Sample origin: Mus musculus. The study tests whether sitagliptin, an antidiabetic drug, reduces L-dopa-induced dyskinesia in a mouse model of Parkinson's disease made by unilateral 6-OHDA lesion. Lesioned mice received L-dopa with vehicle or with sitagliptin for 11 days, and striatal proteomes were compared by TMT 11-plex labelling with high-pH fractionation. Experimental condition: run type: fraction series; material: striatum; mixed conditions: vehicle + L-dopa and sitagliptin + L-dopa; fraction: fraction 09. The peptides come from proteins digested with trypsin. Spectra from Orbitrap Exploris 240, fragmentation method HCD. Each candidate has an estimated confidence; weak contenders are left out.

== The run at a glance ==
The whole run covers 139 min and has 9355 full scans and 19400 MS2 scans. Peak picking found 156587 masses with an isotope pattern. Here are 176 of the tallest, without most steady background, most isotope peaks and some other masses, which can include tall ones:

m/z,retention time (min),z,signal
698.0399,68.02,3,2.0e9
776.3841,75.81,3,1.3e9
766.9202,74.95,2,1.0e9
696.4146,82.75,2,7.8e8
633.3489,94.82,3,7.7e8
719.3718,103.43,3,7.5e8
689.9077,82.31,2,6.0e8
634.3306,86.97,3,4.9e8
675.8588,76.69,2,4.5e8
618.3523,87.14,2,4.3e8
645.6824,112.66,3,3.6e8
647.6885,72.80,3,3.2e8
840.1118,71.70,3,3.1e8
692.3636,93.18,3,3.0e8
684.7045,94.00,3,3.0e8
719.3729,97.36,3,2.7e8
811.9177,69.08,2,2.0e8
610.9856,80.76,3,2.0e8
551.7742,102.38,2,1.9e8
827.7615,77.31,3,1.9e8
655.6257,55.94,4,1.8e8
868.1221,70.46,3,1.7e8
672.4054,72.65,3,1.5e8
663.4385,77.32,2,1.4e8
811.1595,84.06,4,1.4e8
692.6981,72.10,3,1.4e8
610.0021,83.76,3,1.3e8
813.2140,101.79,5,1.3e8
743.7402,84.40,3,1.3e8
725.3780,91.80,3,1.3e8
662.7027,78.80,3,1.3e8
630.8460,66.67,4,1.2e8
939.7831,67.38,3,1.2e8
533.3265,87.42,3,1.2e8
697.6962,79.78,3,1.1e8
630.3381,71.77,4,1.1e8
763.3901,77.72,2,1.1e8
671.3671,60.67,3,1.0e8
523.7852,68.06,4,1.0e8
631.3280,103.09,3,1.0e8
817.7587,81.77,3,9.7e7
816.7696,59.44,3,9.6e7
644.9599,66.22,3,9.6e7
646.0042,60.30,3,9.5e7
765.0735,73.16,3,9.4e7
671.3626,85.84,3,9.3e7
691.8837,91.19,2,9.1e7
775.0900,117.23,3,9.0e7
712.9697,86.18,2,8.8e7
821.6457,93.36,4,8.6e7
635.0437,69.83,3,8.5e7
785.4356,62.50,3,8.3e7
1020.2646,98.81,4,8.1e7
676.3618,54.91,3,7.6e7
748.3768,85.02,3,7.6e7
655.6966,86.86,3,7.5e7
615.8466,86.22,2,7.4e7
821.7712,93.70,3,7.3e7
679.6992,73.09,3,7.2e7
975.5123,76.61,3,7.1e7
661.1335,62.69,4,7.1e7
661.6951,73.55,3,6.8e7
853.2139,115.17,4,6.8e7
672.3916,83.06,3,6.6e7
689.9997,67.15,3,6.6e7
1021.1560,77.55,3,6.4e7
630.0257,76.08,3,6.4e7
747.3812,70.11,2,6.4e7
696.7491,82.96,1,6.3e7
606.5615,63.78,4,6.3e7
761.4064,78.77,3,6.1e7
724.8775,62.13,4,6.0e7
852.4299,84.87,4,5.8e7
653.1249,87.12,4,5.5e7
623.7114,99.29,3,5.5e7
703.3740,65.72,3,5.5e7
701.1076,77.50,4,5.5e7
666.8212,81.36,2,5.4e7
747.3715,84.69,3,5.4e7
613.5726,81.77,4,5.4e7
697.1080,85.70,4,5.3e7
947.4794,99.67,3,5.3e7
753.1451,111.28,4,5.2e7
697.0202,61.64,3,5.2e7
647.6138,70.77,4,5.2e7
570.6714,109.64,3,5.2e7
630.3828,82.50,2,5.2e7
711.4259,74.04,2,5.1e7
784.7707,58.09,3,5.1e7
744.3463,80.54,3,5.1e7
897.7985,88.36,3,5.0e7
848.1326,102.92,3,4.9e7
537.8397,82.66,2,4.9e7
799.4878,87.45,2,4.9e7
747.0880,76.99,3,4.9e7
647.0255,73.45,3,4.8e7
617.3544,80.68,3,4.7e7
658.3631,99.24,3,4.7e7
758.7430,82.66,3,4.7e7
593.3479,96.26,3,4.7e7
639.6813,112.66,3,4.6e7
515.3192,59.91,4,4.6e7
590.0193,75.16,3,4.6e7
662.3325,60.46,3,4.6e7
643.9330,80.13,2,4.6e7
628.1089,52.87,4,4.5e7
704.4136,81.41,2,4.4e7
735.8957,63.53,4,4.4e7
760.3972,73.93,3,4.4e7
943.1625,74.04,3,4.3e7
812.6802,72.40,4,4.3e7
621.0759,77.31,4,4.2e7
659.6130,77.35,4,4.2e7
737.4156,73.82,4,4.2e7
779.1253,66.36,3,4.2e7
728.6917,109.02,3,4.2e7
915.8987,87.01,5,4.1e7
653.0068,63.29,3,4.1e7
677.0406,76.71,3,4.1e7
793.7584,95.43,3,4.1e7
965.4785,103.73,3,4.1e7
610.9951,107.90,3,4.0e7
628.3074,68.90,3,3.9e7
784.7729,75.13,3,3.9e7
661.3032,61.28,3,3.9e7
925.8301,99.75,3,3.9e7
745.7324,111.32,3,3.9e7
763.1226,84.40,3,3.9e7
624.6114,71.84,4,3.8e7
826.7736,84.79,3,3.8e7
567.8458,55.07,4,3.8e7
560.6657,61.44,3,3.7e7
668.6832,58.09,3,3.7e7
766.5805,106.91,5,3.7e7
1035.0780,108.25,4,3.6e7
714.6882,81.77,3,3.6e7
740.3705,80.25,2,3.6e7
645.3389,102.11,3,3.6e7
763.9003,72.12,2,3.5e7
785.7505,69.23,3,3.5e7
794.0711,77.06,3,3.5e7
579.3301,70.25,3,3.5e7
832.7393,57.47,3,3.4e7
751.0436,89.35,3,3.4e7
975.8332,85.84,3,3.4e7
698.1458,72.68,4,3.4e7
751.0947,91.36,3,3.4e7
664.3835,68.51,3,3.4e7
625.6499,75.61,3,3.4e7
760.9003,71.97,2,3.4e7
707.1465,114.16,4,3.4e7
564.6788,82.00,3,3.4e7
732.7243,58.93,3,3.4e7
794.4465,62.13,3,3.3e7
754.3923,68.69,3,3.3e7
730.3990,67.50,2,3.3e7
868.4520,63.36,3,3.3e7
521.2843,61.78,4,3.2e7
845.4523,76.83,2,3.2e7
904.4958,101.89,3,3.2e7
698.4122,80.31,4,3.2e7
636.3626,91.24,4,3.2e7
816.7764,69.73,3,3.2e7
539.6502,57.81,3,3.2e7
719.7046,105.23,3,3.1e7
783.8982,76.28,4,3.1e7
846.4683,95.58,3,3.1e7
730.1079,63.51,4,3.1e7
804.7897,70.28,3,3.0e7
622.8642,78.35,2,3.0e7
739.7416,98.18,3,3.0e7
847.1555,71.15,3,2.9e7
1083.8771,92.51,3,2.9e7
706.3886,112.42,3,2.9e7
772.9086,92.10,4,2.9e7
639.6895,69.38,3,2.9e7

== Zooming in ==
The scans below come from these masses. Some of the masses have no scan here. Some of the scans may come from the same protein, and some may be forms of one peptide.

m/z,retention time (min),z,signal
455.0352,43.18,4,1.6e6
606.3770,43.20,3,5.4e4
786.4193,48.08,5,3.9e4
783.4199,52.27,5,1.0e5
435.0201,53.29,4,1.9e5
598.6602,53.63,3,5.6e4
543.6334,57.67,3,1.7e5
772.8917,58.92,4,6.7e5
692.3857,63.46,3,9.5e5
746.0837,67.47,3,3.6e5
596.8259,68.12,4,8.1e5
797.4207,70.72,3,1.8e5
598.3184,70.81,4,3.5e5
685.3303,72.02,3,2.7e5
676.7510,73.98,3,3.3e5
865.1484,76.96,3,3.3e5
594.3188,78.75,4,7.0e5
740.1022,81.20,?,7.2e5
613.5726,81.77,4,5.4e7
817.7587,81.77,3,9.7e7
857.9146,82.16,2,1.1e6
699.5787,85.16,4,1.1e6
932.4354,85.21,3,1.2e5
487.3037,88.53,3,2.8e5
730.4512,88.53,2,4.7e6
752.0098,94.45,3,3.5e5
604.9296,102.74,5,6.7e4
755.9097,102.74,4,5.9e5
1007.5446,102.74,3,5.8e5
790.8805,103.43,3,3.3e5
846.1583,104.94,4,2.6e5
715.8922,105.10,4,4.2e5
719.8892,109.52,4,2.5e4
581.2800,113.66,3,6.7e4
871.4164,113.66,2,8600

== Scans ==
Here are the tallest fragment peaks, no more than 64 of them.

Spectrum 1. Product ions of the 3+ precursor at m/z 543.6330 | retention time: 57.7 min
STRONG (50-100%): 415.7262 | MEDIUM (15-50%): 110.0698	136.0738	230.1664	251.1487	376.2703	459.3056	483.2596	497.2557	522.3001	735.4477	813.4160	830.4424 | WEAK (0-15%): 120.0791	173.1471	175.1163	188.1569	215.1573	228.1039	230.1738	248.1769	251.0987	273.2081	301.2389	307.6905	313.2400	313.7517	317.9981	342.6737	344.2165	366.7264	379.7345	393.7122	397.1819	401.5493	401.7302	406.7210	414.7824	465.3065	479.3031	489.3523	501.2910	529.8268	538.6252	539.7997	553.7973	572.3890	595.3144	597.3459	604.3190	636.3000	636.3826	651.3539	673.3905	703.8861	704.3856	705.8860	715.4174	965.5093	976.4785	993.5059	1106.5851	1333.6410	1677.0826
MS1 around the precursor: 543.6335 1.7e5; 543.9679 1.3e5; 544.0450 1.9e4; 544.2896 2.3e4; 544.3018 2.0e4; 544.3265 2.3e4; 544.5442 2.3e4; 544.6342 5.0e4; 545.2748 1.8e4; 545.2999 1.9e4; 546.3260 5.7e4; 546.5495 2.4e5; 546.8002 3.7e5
Candidate peptides:
1. [TMT6plex]-RDLTDYLM[Oxidation]K[TMT6plex]: 0.99
Source protein: Actin, cytoplasmic 2 (Actg1, P63260) (or a close relative)
Peaks accounted for: y1+ 376.2703, y3+ 636.3826, b2+ 501.2910, b2++ 251.1487, b3++ 307.6905, b4+ 715.4174, b5+ 830.4424, b5++ 415.7262, b6+ 993.5059, b6++ 497.2557, b7+ 1106.5851, b7++ 553.7973, y2-CH4SO+ 459.3056, y3-CH4SO+ 572.3890, y4-CH4SO+ 735.4477, b3-NH3+ 597.3459, b5-NH3+ 813.4160, b5-H2O++ 406.7210, b6-NH3+ 976.4785, a6+ 965.5093, prec-CH4SO+++ 522.3001, immonium Y 136.0738, tag ion 230.1664

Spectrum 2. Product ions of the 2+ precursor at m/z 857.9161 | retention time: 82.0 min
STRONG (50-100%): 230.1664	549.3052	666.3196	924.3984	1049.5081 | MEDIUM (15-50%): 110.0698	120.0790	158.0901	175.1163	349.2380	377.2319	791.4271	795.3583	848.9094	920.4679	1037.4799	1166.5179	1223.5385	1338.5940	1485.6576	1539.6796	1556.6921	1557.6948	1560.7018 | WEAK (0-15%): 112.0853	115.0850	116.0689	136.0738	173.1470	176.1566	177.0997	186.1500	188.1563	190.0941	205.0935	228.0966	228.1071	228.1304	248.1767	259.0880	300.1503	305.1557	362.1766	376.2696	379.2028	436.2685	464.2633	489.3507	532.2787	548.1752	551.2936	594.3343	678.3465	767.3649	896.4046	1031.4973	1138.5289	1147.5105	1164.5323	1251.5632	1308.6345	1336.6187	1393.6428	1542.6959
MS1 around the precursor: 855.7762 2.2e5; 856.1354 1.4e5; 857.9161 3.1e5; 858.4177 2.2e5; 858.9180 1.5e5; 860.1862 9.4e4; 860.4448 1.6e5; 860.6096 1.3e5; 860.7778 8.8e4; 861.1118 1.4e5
Candidate peptides:
1. [TMT6plex]-FSSDEELEGLGFR: 0.99
Source protein: Neuropilin and tolloid-like protein 2 (Neto2, Q8BNJ6)
Peaks accounted for: y1+ 175.1163, y3+ 379.2028, y5+ 549.3052, y6+ 678.3465, y7+ 791.4271, y8+ 920.4679, y9+ 1049.5081, y10+ 1164.5323, y11+ 1251.5632, y12+ 1338.5940, b1+ 377.2319, b2+ 464.2633, b3+ 551.2936, b4+ 666.3196, b5+ 795.3583, b6+ 924.3984, b7+ 1037.4799, b8+ 1166.5179, b9+ 1223.5385, b10+ 1336.6187, b11+ 1393.6428, y1-NH3+ 158.0901, y2-NH3+ 305.1557, y3-NH3+ 362.1766, y5-NH3+ 532.2787, y9-H2O+ 1031.4973, y10-NH3+ 1147.5105, a1+ 349.2380, a2+ 436.2685, a5+ 767.3649, a6+ 896.4046, a8+ 1138.5289, a10+ 1308.6345, prec-H2O++ 848.9094, internal GF-CO 177.0997, internal GF 205.0935, internal GLG 228.1304, internal EE 259.0880, internal LEG 300.1503, immonium R-NH3 112.0853, immonium F 120.0790, tag ion 230.1664

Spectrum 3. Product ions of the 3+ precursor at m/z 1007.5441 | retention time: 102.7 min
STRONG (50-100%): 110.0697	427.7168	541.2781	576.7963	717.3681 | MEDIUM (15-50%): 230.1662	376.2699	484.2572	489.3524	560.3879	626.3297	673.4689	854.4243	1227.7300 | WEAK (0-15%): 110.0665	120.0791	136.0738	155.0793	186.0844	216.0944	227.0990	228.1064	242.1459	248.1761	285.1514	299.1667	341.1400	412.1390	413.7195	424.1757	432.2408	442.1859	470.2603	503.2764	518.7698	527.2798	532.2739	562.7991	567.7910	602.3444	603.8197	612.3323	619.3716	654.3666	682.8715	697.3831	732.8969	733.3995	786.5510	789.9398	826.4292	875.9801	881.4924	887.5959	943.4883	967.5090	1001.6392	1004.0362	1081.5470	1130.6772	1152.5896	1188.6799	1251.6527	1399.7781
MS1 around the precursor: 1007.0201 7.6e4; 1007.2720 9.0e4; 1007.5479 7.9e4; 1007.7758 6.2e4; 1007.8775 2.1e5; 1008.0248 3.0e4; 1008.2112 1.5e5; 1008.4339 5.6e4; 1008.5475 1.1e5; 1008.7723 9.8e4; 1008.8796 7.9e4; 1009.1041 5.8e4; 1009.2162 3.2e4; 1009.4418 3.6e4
Candidate peptides:
1. [TMT6plex]-MAAVDHINAVLQEGDPENTLLALK[TMT6plex]: 0.99
Source protein: Ras GTPase-activating-like protein IQGAP2 (Iqgap2, Q3UQ44)
Peaks accounted for: y1+ 376.2699, y2+ 489.3524, y3+ 560.3879, y4+ 673.4689, y5+ 786.5510, y6+ 887.5959, y7+ 1001.6392, y8+ 1130.6772, y9+ 1227.7300, y11+ 1399.7781, b2+ 432.2408, b3+ 503.2764, b4+ 602.3444, b5+ 717.3681, b6+ 854.4243, b6++ 427.7168, b7+ 967.5090, b7++ 484.2572, b8+ 1081.5470, b8++ 541.2781, b9+ 1152.5896, b9++ 576.7963, b10+ 1251.6527, b10++ 626.3297, b11++ 682.8715, b8-H2O++ 532.2739, b9-H2O++ 567.7910, a6+ 826.4292, internal NA 186.0844, internal NT 216.0944, internal PE 227.0990, internal LQ 242.1459, internal NAV 285.1514, internal INA 299.1667, internal PEN 341.1400, internal PENT 442.1859, immonium H 110.0697, tag ion 230.1662

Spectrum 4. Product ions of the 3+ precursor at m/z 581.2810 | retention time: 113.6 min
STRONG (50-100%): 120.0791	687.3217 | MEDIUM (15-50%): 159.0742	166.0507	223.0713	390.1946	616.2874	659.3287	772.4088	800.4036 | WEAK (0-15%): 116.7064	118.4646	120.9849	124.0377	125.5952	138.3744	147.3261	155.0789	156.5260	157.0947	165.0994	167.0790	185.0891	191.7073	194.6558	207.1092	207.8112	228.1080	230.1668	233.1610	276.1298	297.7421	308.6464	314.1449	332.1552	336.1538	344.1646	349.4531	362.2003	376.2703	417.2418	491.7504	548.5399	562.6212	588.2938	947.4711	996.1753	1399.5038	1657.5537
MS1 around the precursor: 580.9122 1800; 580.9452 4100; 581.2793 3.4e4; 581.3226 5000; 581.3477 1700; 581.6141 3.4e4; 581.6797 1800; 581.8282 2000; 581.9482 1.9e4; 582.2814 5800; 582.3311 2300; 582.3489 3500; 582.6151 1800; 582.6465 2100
Candidate peptides:
1. [TMT6plex]-C[Carbamidomethyl]PEALFQPSFLGM[Oxidation]: 0.99
Source protein: Actin, cytoplasmic 2 (Actg1, P63260) (or a close relative)
Peaks accounted for: y1+ 166.0507, y2+ 223.0713, y3+ 336.1538, b1+ 390.1946, b3+ 616.2874, b4+ 687.3217, b5+ 800.4036, b6+ 947.4711, y2-CH4SO+ 159.0742, a1+ 362.2003, a3+ 588.2938, a4+ 659.3287, a5+ 772.4088, internal PS-CO 157.0947, internal PS-H2O 167.0790, internal PS 185.0891, internal FQ 276.1298, internal PSF-H2O 314.1449, internal PSF 332.1552, immonium F 120.0791, tag ion 230.1668

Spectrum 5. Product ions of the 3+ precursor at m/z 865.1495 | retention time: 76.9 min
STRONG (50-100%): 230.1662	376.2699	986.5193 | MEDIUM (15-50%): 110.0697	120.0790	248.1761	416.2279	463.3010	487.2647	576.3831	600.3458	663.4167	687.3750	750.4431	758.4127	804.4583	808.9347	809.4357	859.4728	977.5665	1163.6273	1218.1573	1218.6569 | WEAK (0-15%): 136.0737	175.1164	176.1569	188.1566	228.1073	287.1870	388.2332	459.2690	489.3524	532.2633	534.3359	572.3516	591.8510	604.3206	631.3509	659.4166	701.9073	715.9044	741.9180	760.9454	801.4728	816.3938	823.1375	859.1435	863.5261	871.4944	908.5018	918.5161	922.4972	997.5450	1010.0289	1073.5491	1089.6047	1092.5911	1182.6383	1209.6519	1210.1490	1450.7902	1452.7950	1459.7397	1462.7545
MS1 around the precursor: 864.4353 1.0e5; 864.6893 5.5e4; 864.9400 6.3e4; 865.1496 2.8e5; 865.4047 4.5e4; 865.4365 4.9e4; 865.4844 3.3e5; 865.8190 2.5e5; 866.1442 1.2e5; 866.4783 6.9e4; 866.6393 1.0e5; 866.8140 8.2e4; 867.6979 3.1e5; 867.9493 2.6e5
Candidate peptides:
1. [TMT6plex]-GEALSALDSK[TMT6plex]AN[Deamidated]NLSSLSK[TMT6plex]: 0.99
Source protein: Vesicle-trafficking protein SEC22b (Sec22b, O08547)
Peaks accounted for: y1+ 376.2699, y2+ 463.3010, y3+ 576.3831, y4+ 663.4167, y5+ 750.4431, y6+ 863.5261, y7+ 977.5665, y8+ 1092.5911, y9+ 1163.6273, y10++ 760.9454, y11++ 804.4583, y13++ 918.5161, y15++ 997.5450, y17++ 1089.6047, b1+ 287.1870, b2+ 416.2279, b3+ 487.2647, b4+ 600.3458, b5+ 687.3750, b6+ 758.4127, b7+ 871.4944, b8+ 986.5193, b9+ 1073.5491, b10++ 715.9044, b12++ 808.9347, b14++ 922.4972, a2+ 388.2332, a3+ 459.2690, a4+ 572.3516, prec-H2O+++ 859.1435, prec-NH3+++ 859.4728, internal DSK[TMT6plex]A 631.3509, tag ion 230.1662, b12++ isotope 809.4357

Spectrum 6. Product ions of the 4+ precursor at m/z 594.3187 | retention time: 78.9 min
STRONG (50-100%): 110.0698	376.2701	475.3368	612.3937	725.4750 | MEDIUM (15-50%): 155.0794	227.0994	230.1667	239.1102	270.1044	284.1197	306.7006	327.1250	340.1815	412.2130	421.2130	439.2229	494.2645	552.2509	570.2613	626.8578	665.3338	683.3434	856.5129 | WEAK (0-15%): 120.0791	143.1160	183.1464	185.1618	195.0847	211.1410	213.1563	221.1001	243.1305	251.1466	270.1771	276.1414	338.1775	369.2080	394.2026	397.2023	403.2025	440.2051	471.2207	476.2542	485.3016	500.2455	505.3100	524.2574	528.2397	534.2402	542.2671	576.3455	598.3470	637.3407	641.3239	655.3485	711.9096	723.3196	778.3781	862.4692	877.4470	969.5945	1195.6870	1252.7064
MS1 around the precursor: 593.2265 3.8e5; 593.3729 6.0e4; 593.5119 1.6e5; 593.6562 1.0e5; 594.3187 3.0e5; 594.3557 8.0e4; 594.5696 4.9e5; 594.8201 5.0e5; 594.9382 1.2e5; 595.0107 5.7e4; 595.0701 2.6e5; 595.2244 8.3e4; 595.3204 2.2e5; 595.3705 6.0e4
Candidate peptides:
1. HTVTMIPGDGIGPELMLHVK[TMT6plex]: 0.99
Source protein: Isocitrate dehydrogenase [NAD] subunit gamma 1, mitochondrial (Idh3g, P70404)
Peaks accounted for: y1+ 376.2701, y2+ 475.3368, y3+ 612.3937, y3++ 306.7006, y4+ 725.4750, y5+ 856.5129, y6+ 969.5945, y6++ 485.3016, y8+ 1195.6870, y8++ 598.3470, y9+ 1252.7064, y9++ 626.8578, y11++ 711.9096, b2+ 239.1102, b3+ 338.1775, b4+ 439.2229, b5+ 570.2613, b6+ 683.3434, b2-H2O+ 221.1001, b4-H2O+ 421.2130, b5-H2O+ 552.2509, b6-H2O+ 665.3338, a5+ 542.2671, a6+ 655.3485, internal PG 155.0794, internal IP-CO 183.1464, internal IP 211.1410, internal PE 227.0994, internal EL 243.1305, internal LH 251.1466, internal PGD 270.1044, internal GPE 284.1197, internal PGDG 327.1250, internal PEL 340.1815, internal IGPE 397.2023, internal PGDGI 440.2051, internal PELM 471.2207, immonium H 110.0698, tag ion 230.1667

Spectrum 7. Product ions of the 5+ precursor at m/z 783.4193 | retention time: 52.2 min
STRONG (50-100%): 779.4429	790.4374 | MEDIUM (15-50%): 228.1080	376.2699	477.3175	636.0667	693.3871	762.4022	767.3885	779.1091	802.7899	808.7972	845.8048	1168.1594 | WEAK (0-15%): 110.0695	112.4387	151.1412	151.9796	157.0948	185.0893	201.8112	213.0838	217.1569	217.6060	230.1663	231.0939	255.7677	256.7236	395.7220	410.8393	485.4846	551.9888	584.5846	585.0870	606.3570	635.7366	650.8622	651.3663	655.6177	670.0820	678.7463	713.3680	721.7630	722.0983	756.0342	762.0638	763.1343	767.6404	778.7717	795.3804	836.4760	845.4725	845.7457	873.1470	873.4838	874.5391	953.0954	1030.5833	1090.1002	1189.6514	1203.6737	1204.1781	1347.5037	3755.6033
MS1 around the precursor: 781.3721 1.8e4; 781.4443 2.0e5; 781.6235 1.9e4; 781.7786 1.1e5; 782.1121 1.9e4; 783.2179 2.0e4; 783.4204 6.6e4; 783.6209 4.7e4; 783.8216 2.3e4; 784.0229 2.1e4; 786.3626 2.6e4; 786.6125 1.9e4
Candidate peptides:
1. [TMT6plex]-K[TMT6plex]K[TMT6plex]K[TMT6plex]PFMLDEEGDAQTEETQPSETK[TMT6plex] with an M+1 precursor: 0.65
2. [TMT6plex]-K[TMT6plex]K[TMT6plex]K[TMT6plex]PFMLDEEGDAQTEETQ[Deamidated]PSETK[TMT6plex]: 0.15
3. [TMT6plex]-K[TMT6plex]K[TMT6plex]K[TMT6plex]PFMLDEEGDAQ[Deamidated]TEETQPSETK[TMT6plex]: 0.10
Source protein: Eukaryotic translation initiation factor 2 subunit 2 (Eif2s2, Q99L45)
Peaks accounted for (top candidate): y1+ 376.2699, y2+ 477.3175, y3+ 606.3570, y4+ 693.3871, y5+ 790.4374, y5++ 395.7220, b8++ 953.0954, b8+++ 635.7366, b9+++ 678.7463, b10+++ 721.7630, b12++ 1168.1594, b12+++ 779.1091, b13++ 1203.6737, b13+++ 802.7899, b14+++ 845.4725, tag ion 230.1663, b8+++ isotope 636.0667, b10+++ isotope 722.0983, b12+++ isotope 779.4429, b14+++ isotope 845.8048, b13++ isotope 1204.1781

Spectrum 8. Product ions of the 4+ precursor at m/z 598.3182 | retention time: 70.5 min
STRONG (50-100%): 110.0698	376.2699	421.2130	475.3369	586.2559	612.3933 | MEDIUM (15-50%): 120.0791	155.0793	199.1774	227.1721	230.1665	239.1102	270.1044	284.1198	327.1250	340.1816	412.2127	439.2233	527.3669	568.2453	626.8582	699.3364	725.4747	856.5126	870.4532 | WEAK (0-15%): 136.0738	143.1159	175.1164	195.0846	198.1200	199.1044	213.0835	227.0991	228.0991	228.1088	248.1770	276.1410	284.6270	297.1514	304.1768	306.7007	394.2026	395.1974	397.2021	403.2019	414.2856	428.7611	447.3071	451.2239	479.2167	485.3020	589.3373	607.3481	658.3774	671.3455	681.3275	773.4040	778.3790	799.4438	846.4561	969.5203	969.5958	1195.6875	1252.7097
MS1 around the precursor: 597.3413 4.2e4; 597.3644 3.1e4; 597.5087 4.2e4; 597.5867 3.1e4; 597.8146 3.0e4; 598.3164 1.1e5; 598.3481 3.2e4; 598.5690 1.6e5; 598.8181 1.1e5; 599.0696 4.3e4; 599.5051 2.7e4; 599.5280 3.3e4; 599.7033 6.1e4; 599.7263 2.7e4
Against scan 6, the neutral mass is about 16.00 Da heavier. Shared peaks include that scan's y3++, y4+, y5+, y6+, y6++, y8+, y9+ and y9++. Shifted by that mass: that scan's b5+ to 586.2559, b6+ to 699.3364.
Candidate peptides:
1. HTVTM[Oxidation]IPGDGIGPELMLHVK[TMT6plex]: 0.99
Source protein: Isocitrate dehydrogenase [NAD] subunit gamma 1, mitochondrial (Idh3g, P70404)
Peaks accounted for: y1+ 376.2699, y2+ 475.3369, y3+ 612.3933, y3++ 306.7007, y4+ 725.4747, y5+ 856.5126, y5++ 428.7611, y6+ 969.5958, y6++ 485.3020, y8+ 1195.6875, y9+ 1252.7097, y9++ 626.8582, y14++ 846.4561, b2+ 239.1102, b4+ 439.2233, b5+ 586.2559, b6+ 699.3364, y8-H2O++ 589.3373, b4-H2O+ 421.2130, b5-H2O+ 568.2453, b5-H2O++ 284.6270, b6-H2O+ 681.3275, b7-H2O+ 778.3790, a6+ 671.3455, internal PG 155.0793, internal PE-CO 199.1044, internal PE 227.0991, internal PGD 270.1044, internal GPE 284.1198, internal PGDG 327.1250, internal PEL 340.1816, internal IGPE 397.2021, immonium H 110.0698, tag ion 230.1665

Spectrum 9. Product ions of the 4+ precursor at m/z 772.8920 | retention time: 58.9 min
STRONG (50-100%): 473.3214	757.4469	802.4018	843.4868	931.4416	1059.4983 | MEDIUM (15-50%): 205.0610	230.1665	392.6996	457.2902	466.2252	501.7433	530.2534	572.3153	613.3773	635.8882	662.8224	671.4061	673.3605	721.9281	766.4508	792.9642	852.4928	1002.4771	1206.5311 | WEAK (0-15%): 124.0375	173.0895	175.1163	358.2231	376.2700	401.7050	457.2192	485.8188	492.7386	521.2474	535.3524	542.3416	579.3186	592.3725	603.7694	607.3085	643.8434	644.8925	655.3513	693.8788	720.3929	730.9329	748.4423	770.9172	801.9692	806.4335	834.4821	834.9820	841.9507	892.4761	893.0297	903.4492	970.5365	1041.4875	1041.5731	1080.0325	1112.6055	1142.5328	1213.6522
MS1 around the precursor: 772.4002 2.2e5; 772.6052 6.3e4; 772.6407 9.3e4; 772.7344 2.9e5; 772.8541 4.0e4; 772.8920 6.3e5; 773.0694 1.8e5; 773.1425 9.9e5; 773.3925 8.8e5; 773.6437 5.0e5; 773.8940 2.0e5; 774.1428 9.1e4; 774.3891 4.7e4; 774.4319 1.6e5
Candidate peptides:
1. [TMT6plex]-QVDTEEAGM[Oxidation]VTAATASNVK[TMT6plex]AS[Phospho]PK[TMT6plex]: 0.99
Source protein: PC4 and SFRS1-interacting protein (Psip1, Q99JF8)
Peaks accounted for: y1+ 376.2700, y2+ 473.3214, y9++ 720.3929, y10++ 770.9172, y11++ 806.4335, y12++ 841.9507, y13++ 892.4761, b1+ 358.2231, b2+ 457.2902, b3+ 572.3153, b4+ 673.3605, b5+ 802.4018, b6+ 931.4416, b7+ 1002.4771, b8+ 1059.4983, b9+ 1206.5311, y3-H3PO4+ 542.3416, y4-H3PO4+ 613.3773, y5-H3PO4++ 485.8188, y6-H3PO4++ 535.3524, y7-H3PO4++ 592.3725, y8-H3PO4++ 635.8882, y9-H3PO4++ 671.4061, y10-H3PO4++ 721.9281, y11-H3PO4++ 757.4469, y12-H3PO4++ 792.9642, y13-H3PO4++ 843.4868, b4-H2O+ 655.3513, b8-H2O+ 1041.4875, b9-CH4SO+ 1142.5328, a6+ 903.4492, internal TA 173.0895, internal GM[Oxidation] 205.0610, tag ion 230.1665

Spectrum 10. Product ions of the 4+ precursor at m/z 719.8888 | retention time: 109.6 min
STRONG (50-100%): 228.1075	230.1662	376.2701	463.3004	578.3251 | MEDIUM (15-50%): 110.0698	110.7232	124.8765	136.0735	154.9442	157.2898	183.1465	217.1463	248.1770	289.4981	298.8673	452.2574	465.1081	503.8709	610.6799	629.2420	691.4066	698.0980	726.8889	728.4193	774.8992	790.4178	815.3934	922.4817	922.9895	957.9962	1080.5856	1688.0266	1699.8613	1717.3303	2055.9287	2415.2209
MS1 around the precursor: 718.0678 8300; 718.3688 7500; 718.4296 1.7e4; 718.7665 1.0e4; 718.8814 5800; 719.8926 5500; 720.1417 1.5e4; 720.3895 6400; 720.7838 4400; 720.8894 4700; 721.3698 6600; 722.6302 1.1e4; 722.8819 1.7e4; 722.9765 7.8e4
Candidate peptides:
1. [TMT6plex]-IM[Dioxidation]VANIEEVLQRGEALSALDSK[TMT6plex]: 0.40
Source protein: Vesicle-trafficking protein SEC22b (Sec22b, O08547), if the peptide is right
Peaks accounted for: y1+ 376.2701, y2+ 463.3004, y3+ 578.3251, y4+ 691.4066, b5+ 790.4178, b14++ 922.4817, b15++ 957.9962, tag ion 230.1662, b14++ isotope 922.9895

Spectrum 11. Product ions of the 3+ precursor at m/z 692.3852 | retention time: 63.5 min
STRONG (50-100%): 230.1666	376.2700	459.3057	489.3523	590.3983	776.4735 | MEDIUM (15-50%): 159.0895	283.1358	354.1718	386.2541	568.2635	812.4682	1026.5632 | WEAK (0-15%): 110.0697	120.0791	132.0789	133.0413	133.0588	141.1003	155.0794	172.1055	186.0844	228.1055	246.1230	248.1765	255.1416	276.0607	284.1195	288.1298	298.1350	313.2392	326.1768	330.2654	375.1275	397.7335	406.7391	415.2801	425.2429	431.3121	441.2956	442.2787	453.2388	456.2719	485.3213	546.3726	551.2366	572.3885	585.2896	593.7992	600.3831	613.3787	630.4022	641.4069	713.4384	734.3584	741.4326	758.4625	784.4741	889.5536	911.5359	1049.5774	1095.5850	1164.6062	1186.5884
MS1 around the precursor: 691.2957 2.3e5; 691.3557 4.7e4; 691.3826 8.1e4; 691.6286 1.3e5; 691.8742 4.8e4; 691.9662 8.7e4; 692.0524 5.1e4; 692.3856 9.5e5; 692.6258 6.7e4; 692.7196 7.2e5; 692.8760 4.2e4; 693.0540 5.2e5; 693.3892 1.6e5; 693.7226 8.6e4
Candidate peptides:
1. TK[TMT6plex]PGQAVDC[Carbamidomethyl]IWTIK[TMT6plex]: 0.99
Source protein: Neuropilin and tolloid-like protein 2 (Neto2, Q8BNJ6)
Peaks accounted for: y1+ 376.2700, y2+ 489.3523, y3+ 590.3983, y4+ 776.4735, y5+ 889.5536, y6+ 1049.5774, y7+ 1164.6062, b2+ 459.3057, b4+ 613.3787, b5+ 741.4326, b6+ 812.4682, b6++ 406.7391, b7+ 911.5359, b7++ 456.2719, b8+ 1026.5632, b9+ 1186.5884, b9++ 593.7992, y3-H2O+ 572.3885, y4-H2O+ 758.4625, b2-H2O+ 441.2956, b2-NH3+ 442.2787, b6-H2O++ 397.7335, b9-NH3++ 585.2896, a2+ 431.3121, a5+ 713.4384, a6+ 784.4741, internal PG 155.0794, internal GQ 186.0844, internal DC[Carbamidomethyl] 276.0607, internal PGQ 283.1358, internal WT 288.1298, internal PGQA 354.1718, internal VDC[Carbamidomethyl] 375.1275, internal PGQAV 453.2388, internal PGQAVD 568.2635, immonium C(cam) 133.0413, immonium W 159.0895, tag ion 230.1666

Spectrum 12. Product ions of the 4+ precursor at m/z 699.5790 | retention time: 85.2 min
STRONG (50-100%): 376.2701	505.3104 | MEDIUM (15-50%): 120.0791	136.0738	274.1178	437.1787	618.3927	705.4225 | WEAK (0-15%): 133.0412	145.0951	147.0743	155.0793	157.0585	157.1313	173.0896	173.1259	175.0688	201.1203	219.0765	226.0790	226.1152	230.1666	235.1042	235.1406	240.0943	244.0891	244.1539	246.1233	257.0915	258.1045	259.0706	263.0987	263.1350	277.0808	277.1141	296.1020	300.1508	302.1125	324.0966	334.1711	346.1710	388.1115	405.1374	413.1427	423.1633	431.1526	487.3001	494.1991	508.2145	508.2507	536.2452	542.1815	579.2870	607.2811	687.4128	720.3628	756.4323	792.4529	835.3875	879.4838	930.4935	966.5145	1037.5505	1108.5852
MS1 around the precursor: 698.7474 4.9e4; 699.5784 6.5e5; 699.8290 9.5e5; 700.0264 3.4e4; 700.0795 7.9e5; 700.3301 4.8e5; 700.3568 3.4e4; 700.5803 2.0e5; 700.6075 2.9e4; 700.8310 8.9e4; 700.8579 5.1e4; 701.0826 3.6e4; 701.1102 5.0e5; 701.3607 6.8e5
Candidate peptides:
1. LC[Carbamidomethyl]YVALDFEQEM[Oxidation]ATAASSSSLEK[TMT6plex]: 0.99
Source protein: Actin, cytoplasmic 2 (Actg1, P63260) (or a close relative)
Peaks accounted for: y1+ 376.2701, y2+ 505.3104, y3+ 618.3927, y4+ 705.4225, y5+ 792.4529, y6+ 879.4838, y7+ 966.5145, y8+ 1037.5505, y9+ 1108.5852, b2+ 274.1178, b3+ 437.1787, b4+ 536.2452, b5+ 607.2811, b6+ 720.3628, b7+ 835.3875, y2-H2O+ 487.3001, y2-H2O++ 244.1539, y4-H2O+ 687.4128, a2+ 246.1233, a4+ 508.2507, a5+ 579.2870, internal AT-CO 145.0951, internal SS-CO 147.0743, internal AT-H2O 155.0793, internal SS-H2O 157.0585, internal AT 173.0896, internal SL-CO 173.1259, internal SS 175.0688, internal SL 201.1203, internal M[Oxidation]A 219.0765, internal DF-CO 235.1042, internal YV-CO 235.1406, internal EQ-H2O 240.0943, internal EQ 258.1045, internal EM[Oxidation]-H2O 259.0706, internal DF 263.0987, internal YV 263.1350, internal EM[Oxidation] 277.0808, internal FE 277.1141, internal C[Carbamidomethyl]Y-CO 296.1020, internal ALD 300.1508, internal C[Carbamidomethyl]Y 324.0966, internal YVA 334.1711, internal QEM[Oxidation] 405.1374, internal C[Carbamidomethyl]YV 423.1633, internal C[Carbamidomethyl]YVA 494.1991, immonium F 120.0791, immonium C(cam) 133.0412, immonium Y 136.0738, tag ion 230.1666

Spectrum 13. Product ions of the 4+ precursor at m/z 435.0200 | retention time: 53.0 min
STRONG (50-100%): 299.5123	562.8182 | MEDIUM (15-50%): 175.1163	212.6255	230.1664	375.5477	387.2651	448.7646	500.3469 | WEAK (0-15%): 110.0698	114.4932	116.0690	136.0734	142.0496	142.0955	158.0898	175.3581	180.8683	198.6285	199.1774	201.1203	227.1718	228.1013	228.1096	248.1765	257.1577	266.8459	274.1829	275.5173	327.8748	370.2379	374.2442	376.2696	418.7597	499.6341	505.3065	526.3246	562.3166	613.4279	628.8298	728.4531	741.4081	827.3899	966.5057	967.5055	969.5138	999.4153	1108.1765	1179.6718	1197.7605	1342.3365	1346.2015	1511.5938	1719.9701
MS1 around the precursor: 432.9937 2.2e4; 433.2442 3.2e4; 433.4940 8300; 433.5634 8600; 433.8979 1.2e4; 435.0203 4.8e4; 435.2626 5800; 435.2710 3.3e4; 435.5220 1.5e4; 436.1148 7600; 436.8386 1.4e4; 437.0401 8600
Candidate peptides:
1. [TMT6plex]-H[Carbamidomethyl]K[TMT6plex]DIDILIVR: 0.75
Source protein: Isocitrate dehydrogenase [NAD] subunit gamma 1, mitochondrial (Idh3g, P70404), if the peptide is right
Peaks accounted for: y1+ 175.1163, y2+ 274.1829, y3+ 387.2651, y4+ 500.3469, y5+ 613.4279, y6+ 728.4531, b1++ 212.6255, b3++ 448.7646, b3+++ 299.5123, b4++ 505.3065, b5++ 562.8182, b5+++ 375.5477, y1-NH3+ 158.0898, y2-NH3+ 257.1577, y3-NH3+ 370.2379, internal IL-CO 199.1774, internal IL 227.1718, immonium H 110.0698, tag ion 230.1664

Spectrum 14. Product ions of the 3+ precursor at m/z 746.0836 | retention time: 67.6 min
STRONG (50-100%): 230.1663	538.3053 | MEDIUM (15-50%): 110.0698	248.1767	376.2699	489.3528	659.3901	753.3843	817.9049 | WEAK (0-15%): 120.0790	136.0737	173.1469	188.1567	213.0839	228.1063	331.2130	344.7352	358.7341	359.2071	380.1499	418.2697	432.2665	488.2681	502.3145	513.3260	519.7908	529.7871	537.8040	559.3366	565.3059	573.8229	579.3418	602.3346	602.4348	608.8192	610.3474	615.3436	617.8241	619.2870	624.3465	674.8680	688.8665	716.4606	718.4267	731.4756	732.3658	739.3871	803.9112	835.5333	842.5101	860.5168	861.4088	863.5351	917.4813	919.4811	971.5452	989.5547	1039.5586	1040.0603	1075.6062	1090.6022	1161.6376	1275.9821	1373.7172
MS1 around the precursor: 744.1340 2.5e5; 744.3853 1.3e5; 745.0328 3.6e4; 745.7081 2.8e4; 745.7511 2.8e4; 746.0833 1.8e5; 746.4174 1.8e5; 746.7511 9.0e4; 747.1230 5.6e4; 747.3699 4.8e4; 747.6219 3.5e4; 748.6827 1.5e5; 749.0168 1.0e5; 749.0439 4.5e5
Candidate peptides:
1. [TMT6plex]-EK[TMT6plex]FPDATEEELLK[TMT6plex]: 0.99
Source protein: Ras GTPase-activating-like protein IQGAP2 (Iqgap2, Q3UQ44)
Peaks accounted for: y1+ 376.2699, y2+ 489.3528, y3+ 602.4348, y4+ 731.4756, y5+ 860.5168, y6+ 989.5547, y7+ 1090.6022, y8+ 1161.6376, y10+ 1373.7172, b1+ 359.2071, b2+ 716.4606, b2++ 358.7341, b3++ 432.2665, b5+ 1075.6062, b5++ 538.3053, b6++ 573.8229, b7++ 624.3465, b8++ 688.8665, b9++ 753.3843, b10++ 817.9049, y5-H2O+ 842.5101, y6-H2O+ 971.5452, b5-NH3++ 529.7871, b6-NH3++ 565.3059, b7-H2O++ 615.3436, a1+ 331.2130, a3+ 835.5333, internal PD 213.0839, immonium F 120.0790, tag ion 230.1663

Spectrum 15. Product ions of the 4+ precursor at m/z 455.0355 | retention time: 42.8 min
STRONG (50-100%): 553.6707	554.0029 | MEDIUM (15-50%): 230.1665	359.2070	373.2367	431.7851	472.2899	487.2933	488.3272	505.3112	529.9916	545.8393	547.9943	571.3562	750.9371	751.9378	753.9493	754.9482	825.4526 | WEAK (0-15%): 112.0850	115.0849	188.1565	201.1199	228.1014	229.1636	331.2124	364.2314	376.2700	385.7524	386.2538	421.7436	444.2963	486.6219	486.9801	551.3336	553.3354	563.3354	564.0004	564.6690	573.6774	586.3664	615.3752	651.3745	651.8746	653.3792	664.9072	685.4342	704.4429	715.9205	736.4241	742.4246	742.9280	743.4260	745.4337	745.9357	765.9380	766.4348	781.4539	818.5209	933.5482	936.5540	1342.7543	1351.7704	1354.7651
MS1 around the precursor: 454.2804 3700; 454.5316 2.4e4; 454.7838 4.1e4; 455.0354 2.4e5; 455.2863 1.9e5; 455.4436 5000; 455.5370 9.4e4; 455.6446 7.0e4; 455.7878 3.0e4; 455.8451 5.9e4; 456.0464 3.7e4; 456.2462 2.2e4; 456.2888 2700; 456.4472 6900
Candidate peptides:
1. [TMT6plex]-EIVRDIK[TMT6plex]EK[TMT6plex]: 0.99
Source protein: Actin, cytoplasmic 2 (Actg1, P63260) (or a close relative)
Peaks accounted for: y1+ 376.2700, y2+ 505.3112, y3++ 431.7851, y4++ 488.3272, y5++ 545.8393, y8+++ 486.9801, b1+ 359.2070, b2+ 472.2899, b3+ 571.3562, b4++ 364.2314, b5++ 421.7436, y6-NH3++ 615.3752, y7-NH3++ 664.9072, b5-NH3+ 825.4526, a1+ 331.2124, a2+ 444.2963, internal DIK[TMT6plex] 586.3664, immonium R-NH3 112.0850, tag ion 230.1665

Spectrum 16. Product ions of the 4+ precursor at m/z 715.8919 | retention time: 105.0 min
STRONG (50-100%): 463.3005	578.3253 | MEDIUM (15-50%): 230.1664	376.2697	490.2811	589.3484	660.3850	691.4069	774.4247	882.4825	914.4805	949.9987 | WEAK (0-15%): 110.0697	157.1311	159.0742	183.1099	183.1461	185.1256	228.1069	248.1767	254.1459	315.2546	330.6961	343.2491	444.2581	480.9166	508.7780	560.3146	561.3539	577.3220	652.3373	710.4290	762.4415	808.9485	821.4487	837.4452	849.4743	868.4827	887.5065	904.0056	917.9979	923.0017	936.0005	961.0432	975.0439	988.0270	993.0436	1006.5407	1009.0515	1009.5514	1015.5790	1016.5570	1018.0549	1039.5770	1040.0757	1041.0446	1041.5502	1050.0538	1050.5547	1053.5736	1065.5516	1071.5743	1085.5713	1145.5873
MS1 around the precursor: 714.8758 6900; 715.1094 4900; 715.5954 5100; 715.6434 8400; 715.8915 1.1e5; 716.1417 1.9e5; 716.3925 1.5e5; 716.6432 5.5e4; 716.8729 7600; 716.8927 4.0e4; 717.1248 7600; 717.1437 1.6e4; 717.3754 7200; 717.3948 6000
Candidate peptides:
1. [TMT6plex]-IM[Oxidation]VANIEEVLQRGEALSALDSK[TMT6plex]: 0.99
Source protein: Vesicle-trafficking protein SEC22b (Sec22b, O08547)
Peaks accounted for: y1+ 376.2697, y2+ 463.3005, y3+ 578.3253, y4+ 691.4069, y5+ 762.4415, y6+ 849.4743, y13++ 808.9485, y15++ 923.0017, b1+ 343.2491, b2+ 490.2811, b3+ 589.3484, b4+ 660.3850, b5+ 774.4247, b6+ 887.5065, b7+ 1016.5570, b8+ 1145.5873, b12++ 821.4487, b14++ 914.4805, b15++ 949.9987, b16++ 1006.5407, b17++ 1050.0538, b18++ 1085.5713, y3-H2O+ 560.3146, y8-H2O+ 1015.5790, b5-CH4SO+ 710.4290, b17-H2O++ 1041.0446, b17-NH3++ 1041.5502, a1+ 315.2546, a3+ 561.3539, internal AL-CO 157.1311, internal SA 159.0742, internal AL 185.1256, tag ion 230.1664, b17++ isotope 1050.5547

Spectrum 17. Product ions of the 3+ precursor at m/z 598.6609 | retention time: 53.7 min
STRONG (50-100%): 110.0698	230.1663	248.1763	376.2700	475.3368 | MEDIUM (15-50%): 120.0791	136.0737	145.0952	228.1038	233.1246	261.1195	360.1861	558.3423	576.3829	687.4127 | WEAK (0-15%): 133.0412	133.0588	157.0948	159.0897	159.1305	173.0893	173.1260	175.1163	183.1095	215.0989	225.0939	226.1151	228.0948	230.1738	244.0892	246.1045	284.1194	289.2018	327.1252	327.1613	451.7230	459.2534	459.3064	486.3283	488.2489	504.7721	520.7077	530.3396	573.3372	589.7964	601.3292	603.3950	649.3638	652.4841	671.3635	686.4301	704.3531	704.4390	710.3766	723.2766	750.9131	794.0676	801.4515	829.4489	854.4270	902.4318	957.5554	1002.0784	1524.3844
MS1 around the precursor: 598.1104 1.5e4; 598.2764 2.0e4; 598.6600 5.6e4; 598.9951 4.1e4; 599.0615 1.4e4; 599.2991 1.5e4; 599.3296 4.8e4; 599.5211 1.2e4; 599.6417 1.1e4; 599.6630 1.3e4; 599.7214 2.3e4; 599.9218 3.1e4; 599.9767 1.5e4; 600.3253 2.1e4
Candidate peptides: no peptide assigned

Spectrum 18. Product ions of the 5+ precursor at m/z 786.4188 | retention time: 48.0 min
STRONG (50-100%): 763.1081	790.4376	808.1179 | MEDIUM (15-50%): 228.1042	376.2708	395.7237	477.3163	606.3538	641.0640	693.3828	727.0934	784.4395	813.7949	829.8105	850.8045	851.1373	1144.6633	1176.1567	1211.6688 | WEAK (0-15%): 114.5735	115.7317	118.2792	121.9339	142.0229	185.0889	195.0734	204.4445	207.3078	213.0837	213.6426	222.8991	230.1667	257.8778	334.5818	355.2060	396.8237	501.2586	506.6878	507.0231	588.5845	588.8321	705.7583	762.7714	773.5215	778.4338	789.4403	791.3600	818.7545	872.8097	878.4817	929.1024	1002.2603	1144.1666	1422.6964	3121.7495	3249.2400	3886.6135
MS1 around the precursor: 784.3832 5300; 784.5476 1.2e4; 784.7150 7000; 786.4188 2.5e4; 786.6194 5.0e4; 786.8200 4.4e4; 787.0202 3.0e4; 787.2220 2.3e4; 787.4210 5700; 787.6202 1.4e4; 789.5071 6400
Candidate peptides:
1. [TMT6plex]-K[TMT6plex]K[TMT6plex]K[TMT6plex]PFM[Oxidation]LDEEGDAQTEETQPSETK[TMT6plex]: 0.90
Source protein: Eukaryotic translation initiation factor 2 subunit 2 (Eif2s2, Q99L45)
Peaks accounted for: y1+ 376.2708, y2+ 477.3163, y3+ 606.3538, y4+ 693.3828, y5+ 790.4376, y5++ 395.7237, b5++ 773.5215, b8+++ 641.0640, b10+++ 727.0934, b12++ 1176.1567, b12+++ 784.4395, b13++ 1211.6688, b13+++ 808.1179, b14+++ 850.8045, tag ion 230.1667, b14+++ isotope 851.1373

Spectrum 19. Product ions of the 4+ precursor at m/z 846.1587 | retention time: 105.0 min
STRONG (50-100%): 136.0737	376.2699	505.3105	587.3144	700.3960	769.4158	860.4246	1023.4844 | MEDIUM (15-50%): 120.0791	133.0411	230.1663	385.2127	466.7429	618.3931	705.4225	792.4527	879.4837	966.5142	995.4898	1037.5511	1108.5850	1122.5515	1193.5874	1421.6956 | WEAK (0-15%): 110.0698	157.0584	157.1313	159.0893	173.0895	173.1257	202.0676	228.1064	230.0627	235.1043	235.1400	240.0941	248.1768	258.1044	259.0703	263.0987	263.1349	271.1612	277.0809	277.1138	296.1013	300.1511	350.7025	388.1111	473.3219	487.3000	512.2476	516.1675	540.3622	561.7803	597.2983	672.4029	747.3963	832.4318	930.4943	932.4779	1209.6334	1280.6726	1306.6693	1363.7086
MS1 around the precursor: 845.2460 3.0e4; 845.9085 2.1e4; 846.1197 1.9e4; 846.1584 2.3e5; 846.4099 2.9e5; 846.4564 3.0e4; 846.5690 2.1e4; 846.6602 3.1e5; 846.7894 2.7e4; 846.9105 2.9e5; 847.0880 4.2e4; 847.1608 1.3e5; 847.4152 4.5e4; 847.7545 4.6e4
Against scan 12, this peptide measures about 586.32 Da heavier. The peaks in common include scan 12's y2+, y3+, y4+, y5+, y6+, y7+, y8+ and y9+. Moved by the same mass: that scan's b2+ to 860.4246 (b4+ here), b3+ to 1023.4844 (b5+ here), b4+ to 1122.5515 (b6+ here), b5+ to 1193.5874 (b7+ here), b6+ to 1306.6693 (b8+ here).
Candidate peptides:
1. [TMT6plex]-EK[Succinyl]LC[Carbamidomethyl]YVALDFEQEM[Oxidation]ATAASSSSLEK[TMT6plex]: 0.90
Source protein: Actin, cytoplasmic 2 (Actg1, P63260) (or a close relative)
Peaks accounted for: y1+ 376.2699, y2+ 505.3105, y3+ 618.3931, y4+ 705.4225, y5+ 792.4527, y6+ 879.4837, y7+ 966.5142, y8+ 1037.5511, y9+ 1108.5850, y10+ 1209.6334, y11+ 1280.6726, b2+ 587.3144, b3+ 700.3960, b3++ 350.7025, b4+ 860.4246, b5+ 1023.4844, b5++ 512.2476, b6+ 1122.5515, b6++ 561.7803, b7+ 1193.5874, b7++ 597.2983, b8+ 1306.6693, b9+ 1421.6956, y2-H2O+ 487.3000, y12-CH4SO+ 1363.7086, a3+ 672.4029, a4+ 832.4318, a5+ 995.4898, internal AT 173.0895, internal DF-CO 235.1043, internal YV-CO 235.1400, internal EQ-H2O 240.0941, internal EQ 258.1044, internal EM[Oxidation]-H2O 259.0703, internal DF 263.0987, internal YV 263.1349, internal EM[Oxidation] 277.0809, internal FE 277.1138, internal ALD 300.1511, immonium F 120.0791, immonium C(cam) 133.0411, immonium Y 136.0737, tag ion 230.1663

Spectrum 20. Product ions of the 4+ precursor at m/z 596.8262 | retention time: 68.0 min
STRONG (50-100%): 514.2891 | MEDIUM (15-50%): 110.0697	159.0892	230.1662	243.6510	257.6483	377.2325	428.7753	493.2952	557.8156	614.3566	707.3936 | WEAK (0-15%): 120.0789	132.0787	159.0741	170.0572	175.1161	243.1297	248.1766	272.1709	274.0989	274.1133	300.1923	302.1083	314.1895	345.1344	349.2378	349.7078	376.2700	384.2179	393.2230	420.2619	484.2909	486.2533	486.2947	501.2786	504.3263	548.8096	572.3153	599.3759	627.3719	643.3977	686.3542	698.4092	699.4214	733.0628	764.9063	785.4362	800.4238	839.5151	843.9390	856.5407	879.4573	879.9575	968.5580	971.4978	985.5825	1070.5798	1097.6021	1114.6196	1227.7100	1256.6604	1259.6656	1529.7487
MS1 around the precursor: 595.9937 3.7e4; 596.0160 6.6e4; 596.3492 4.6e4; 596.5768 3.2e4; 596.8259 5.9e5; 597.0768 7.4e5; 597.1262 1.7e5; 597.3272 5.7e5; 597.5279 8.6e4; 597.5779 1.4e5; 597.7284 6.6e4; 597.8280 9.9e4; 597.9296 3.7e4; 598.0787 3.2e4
Candidate peptides:
1. [TMT6plex]-FHLASADWIEEPVRQK[TMT6plex]: 0.99
Source protein: Large ribosomal subunit protein mL62 (Mrpl58, Q8R035)
Peaks accounted for: y1+ 376.2700, y2+ 504.3263, y5+ 856.5407, y5++ 428.7753, y6+ 985.5825, y6++ 493.2952, y7+ 1114.6196, y7++ 557.8156, y8+ 1227.7100, y8++ 614.3566, y9++ 707.3936, y10++ 764.9063, y11++ 800.4238, y12++ 843.9390, y13++ 879.4573, b1+ 377.2325, b2+ 514.2891, b2++ 257.6483, b3+ 627.3719, b3++ 314.1895, b4+ 698.4092, b4++ 349.7078, b5+ 785.4362, b5++ 393.2230, b7+ 971.4978, b7++ 486.2533, y3-NH3+ 643.3977, y5-NH3+ 839.5151, y5-NH3++ 420.2619, y6-NH3+ 968.5580, y6-H2O++ 484.2909, y7-NH3+ 1097.6021, y7-H2O++ 548.8096, b5-H2O++ 384.2179, a1+ 349.2378, a2+ 486.2947, a3+ 599.3759, internal AS 159.0741, internal IE 243.1297, internal SAD 274.0989, internal DW-CO 274.1133, internal DW 302.1083, internal ASAD 345.1344, immonium H 110.0697, immonium F 120.0789, immonium W 159.0892, tag ion 230.1662, y13++ isotope 879.9575

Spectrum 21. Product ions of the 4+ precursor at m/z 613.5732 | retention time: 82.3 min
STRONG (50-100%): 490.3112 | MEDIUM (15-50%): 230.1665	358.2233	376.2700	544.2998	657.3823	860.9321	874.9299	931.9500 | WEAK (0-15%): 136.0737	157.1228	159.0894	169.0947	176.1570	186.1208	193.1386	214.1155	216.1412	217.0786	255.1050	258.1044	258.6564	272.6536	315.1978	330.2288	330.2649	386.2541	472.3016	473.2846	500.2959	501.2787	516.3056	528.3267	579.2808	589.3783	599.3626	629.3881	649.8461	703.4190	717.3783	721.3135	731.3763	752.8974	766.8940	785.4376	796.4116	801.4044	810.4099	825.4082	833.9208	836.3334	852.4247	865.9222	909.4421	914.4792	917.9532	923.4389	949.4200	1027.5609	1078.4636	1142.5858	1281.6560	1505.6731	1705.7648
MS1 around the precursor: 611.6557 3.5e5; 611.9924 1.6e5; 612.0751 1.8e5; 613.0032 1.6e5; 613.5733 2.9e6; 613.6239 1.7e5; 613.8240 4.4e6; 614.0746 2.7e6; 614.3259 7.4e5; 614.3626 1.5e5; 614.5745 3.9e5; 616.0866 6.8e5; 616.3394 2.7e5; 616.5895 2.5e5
Candidate peptides:
1. [TMT6plex]-QWLQEIDRYASENVNK[TMT6plex]: 0.99
Source protein: Ras-related protein Rab-1A (Rab1a, P62821) (or a close relative)
Peaks accounted for: y1+ 376.2700, y2+ 490.3112, y3+ 589.3783, y4+ 703.4190, y12++ 833.9208, b1+ 358.2233, b2+ 544.2998, b3+ 657.3823, b4+ 785.4376, b5+ 914.4792, b6+ 1027.5609, b7+ 1142.5858, b8++ 649.8461, b9++ 731.3763, b10++ 766.8940, b11++ 810.4099, b12++ 874.9299, b13++ 931.9500, y2-H2O+ 472.3016, y2-NH3+ 473.2846, y12-NH3++ 825.4082, b8-NH3+ 1281.6560, b11-H2O++ 801.4044, b12-H2O++ 865.9222, b13-NH3++ 923.4389, a1+ 330.2288, a2+ 516.3056, a3+ 629.3881, internal NV-CO 186.1208, internal NV 214.1155, internal SE 217.0786, internal QE 258.1044, immonium Y 136.0737, immonium W 159.0894, tag ion 230.1665

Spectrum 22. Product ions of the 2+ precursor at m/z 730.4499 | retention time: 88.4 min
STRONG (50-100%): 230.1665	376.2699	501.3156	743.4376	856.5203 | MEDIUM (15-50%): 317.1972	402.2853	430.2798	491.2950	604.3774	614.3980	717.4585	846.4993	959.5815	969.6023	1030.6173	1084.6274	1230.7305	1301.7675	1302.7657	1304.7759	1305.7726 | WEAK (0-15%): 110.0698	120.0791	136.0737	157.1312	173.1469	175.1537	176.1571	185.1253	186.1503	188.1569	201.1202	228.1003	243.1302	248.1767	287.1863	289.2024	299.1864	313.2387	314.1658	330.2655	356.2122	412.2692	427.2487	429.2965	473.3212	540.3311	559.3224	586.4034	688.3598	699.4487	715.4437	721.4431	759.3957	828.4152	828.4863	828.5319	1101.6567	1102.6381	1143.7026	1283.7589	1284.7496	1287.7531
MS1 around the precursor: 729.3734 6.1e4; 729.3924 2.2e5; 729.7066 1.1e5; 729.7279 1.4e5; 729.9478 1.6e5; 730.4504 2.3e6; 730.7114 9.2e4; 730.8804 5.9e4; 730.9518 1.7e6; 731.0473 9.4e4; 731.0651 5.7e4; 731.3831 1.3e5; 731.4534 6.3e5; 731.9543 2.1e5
Candidate peptides:
1. [TMT6plex]-SLAIELLDK[TMT6plex]: 0.99
Source protein: Mitogen-activated protein kinase kinase kinase kinase 3 (Map4k3, Q99JP0)
Peaks accounted for: y1+ 376.2699, y2+ 491.2950, y3+ 604.3774, y4+ 717.4585, y5+ 846.4993, y6+ 959.5815, y7+ 1030.6173, y8+ 1143.7026, b1+ 317.1972, b2+ 430.2798, b3+ 501.3156, b4+ 614.3980, b5+ 743.4376, b6+ 856.5203, b7+ 969.6023, b8+ 1084.6274, y4-H2O+ 699.4487, y5-H2O+ 828.4863, b2-H2O+ 412.2692, a1+ 289.2024, a2+ 402.2853, a3+ 473.3212, a4+ 586.4034, a5+ 715.4437, a6+ 828.5319, prec-H2O++ 721.4431, internal LA-CO 157.1312, internal LA 185.1253, internal IE 243.1302, internal AIE 314.1658, internal IEL 356.2122, internal LAIE 427.2487, tag ion 230.1665

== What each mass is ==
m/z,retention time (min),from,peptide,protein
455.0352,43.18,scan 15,[TMT6plex]-EIVRDIK[TMT6plex]EK[TMT6plex],Actg1 (or a close relative)
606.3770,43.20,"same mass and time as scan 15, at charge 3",[TMT6plex]-EIVRDIK[TMT6plex]EK[TMT6plex],Actg1 (or a close relative)
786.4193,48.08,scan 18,[TMT6plex]-K[TMT6plex]K[TMT6plex]K[TMT6plex]PFM[Oxidation]LDEEGDAQTEETQPSETK[TMT6plex],Eif2s2
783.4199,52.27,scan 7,[TMT6plex]-K[TMT6plex]K[TMT6plex]K[TMT6plex]PFMLDEEGDAQTEETQPSETK[TMT6plex] with an M+1 precursor (uncertain),Eif2s2
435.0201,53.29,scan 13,[TMT6plex]-H[Carbamidomethyl]K[TMT6plex]DIDILIVR (uncertain),"Idh3g, if the peptide is right"
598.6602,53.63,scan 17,unknown,-
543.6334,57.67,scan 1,[TMT6plex]-RDLTDYLM[Oxidation]K[TMT6plex],Actg1 (or a close relative)
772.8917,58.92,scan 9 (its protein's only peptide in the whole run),[TMT6plex]-QVDTEEAGM[Oxidation]VTAATASNVK[TMT6plex]AS[Phospho]PK[TMT6plex],Psip1 (rests on one peptide)
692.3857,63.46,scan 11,TK[TMT6plex]PGQAVDC[Carbamidomethyl]IWTIK[TMT6plex],Neto2
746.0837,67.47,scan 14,[TMT6plex]-EK[TMT6plex]FPDATEEELLK[TMT6plex],Iqgap2
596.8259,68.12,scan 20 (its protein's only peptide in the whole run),[TMT6plex]-FHLASADWIEEPVRQK[TMT6plex],Mrpl58 (rests on one peptide)
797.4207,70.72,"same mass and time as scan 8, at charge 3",HTVTM[Oxidation]IPGDGIGPELMLHVK[TMT6plex],Idh3g
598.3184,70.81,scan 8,HTVTM[Oxidation]IPGDGIGPELMLHVK[TMT6plex],Idh3g
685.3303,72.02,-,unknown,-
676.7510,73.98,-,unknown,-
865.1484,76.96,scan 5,[TMT6plex]-GEALSALDSK[TMT6plex]AN[Deamidated]NLSSLSK[TMT6plex],Sec22b
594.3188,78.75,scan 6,HTVTMIPGDGIGPELMLHVK[TMT6plex],Idh3g
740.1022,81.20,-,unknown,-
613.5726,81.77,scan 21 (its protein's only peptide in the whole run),[TMT6plex]-QWLQEIDRYASENVNK[TMT6plex],Rab1a (or a close relative) (rests on one peptide)
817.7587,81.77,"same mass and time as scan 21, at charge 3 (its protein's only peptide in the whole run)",[TMT6plex]-QWLQEIDRYASENVNK[TMT6plex],Rab1a (or a close relative) (rests on one peptide)
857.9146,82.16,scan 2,[TMT6plex]-FSSDEELEGLGFR,Neto2
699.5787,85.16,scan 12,LC[Carbamidomethyl]YVALDFEQEM[Oxidation]ATAASSSSLEK[TMT6plex],Actg1 (or a close relative)
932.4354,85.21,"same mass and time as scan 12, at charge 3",LC[Carbamidomethyl]YVALDFEQEM[Oxidation]ATAASSSSLEK[TMT6plex],Actg1 (or a close relative)
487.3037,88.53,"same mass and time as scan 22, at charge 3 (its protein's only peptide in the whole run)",[TMT6plex]-SLAIELLDK[TMT6plex],Map4k3 (rests on one peptide)
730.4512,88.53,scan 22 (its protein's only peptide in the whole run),[TMT6plex]-SLAIELLDK[TMT6plex],Map4k3 (rests on one peptide)
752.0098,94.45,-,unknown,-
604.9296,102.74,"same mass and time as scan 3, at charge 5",[TMT6plex]-MAAVDHINAVLQEGDPENTLLALK[TMT6plex],Iqgap2
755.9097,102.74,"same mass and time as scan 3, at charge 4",[TMT6plex]-MAAVDHINAVLQEGDPENTLLALK[TMT6plex],Iqgap2
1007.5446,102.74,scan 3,[TMT6plex]-MAAVDHINAVLQEGDPENTLLALK[TMT6plex],Iqgap2
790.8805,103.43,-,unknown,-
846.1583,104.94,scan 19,[TMT6plex]-EK[Succinyl]LC[Carbamidomethyl]YVALDFEQEM[Oxidation]ATAASSSSLEK[TMT6plex],Actg1 (or a close relative)
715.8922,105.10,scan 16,[TMT6plex]-IM[Oxidation]VANIEEVLQRGEALSALDSK[TMT6plex],Sec22b
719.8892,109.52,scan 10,[TMT6plex]-IM[Dioxidation]VANIEEVLQRGEALSALDSK[TMT6plex] (only a guess),"Sec22b, if the peptide is right"
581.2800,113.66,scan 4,[TMT6plex]-C[Carbamidomethyl]PEALFQPSFLGM[Oxidation],Actg1 (or a close relative)
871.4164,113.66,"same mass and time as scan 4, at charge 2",[TMT6plex]-C[Carbamidomethyl]PEALFQPSFLGM[Oxidation],Actg1 (or a close relative)

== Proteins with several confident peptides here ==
- Scans 1, 4, 12, 15 and 19: 5 peptides of Actin, cytoplasmic 2 (Actg1, P63260). These scans cover residues 183-191, 207-238 and 257-269 of its 375 residues. Each could also come from a close relative.
- Scans 2 and 11: 2 peptides of Neuropilin and tolloid-like protein 2 (Neto2, Q8BNJ6). These scans cover residues 141-153 and 199-212 of its 525 residues.
- Scans 3 and 14: 2 peptides of Ras GTPase-activating-like protein IQGAP2 (Iqgap2, Q3UQ44). These scans cover residues 304-327 and 1086-1098 of its 1575 residues.
- Scans 5 and 16: 2 peptides of Vesicle-trafficking protein SEC22b (Sec22b, O08547). These scans cover residues 148-178 of its 215 residues. Scan 10 may belong here too.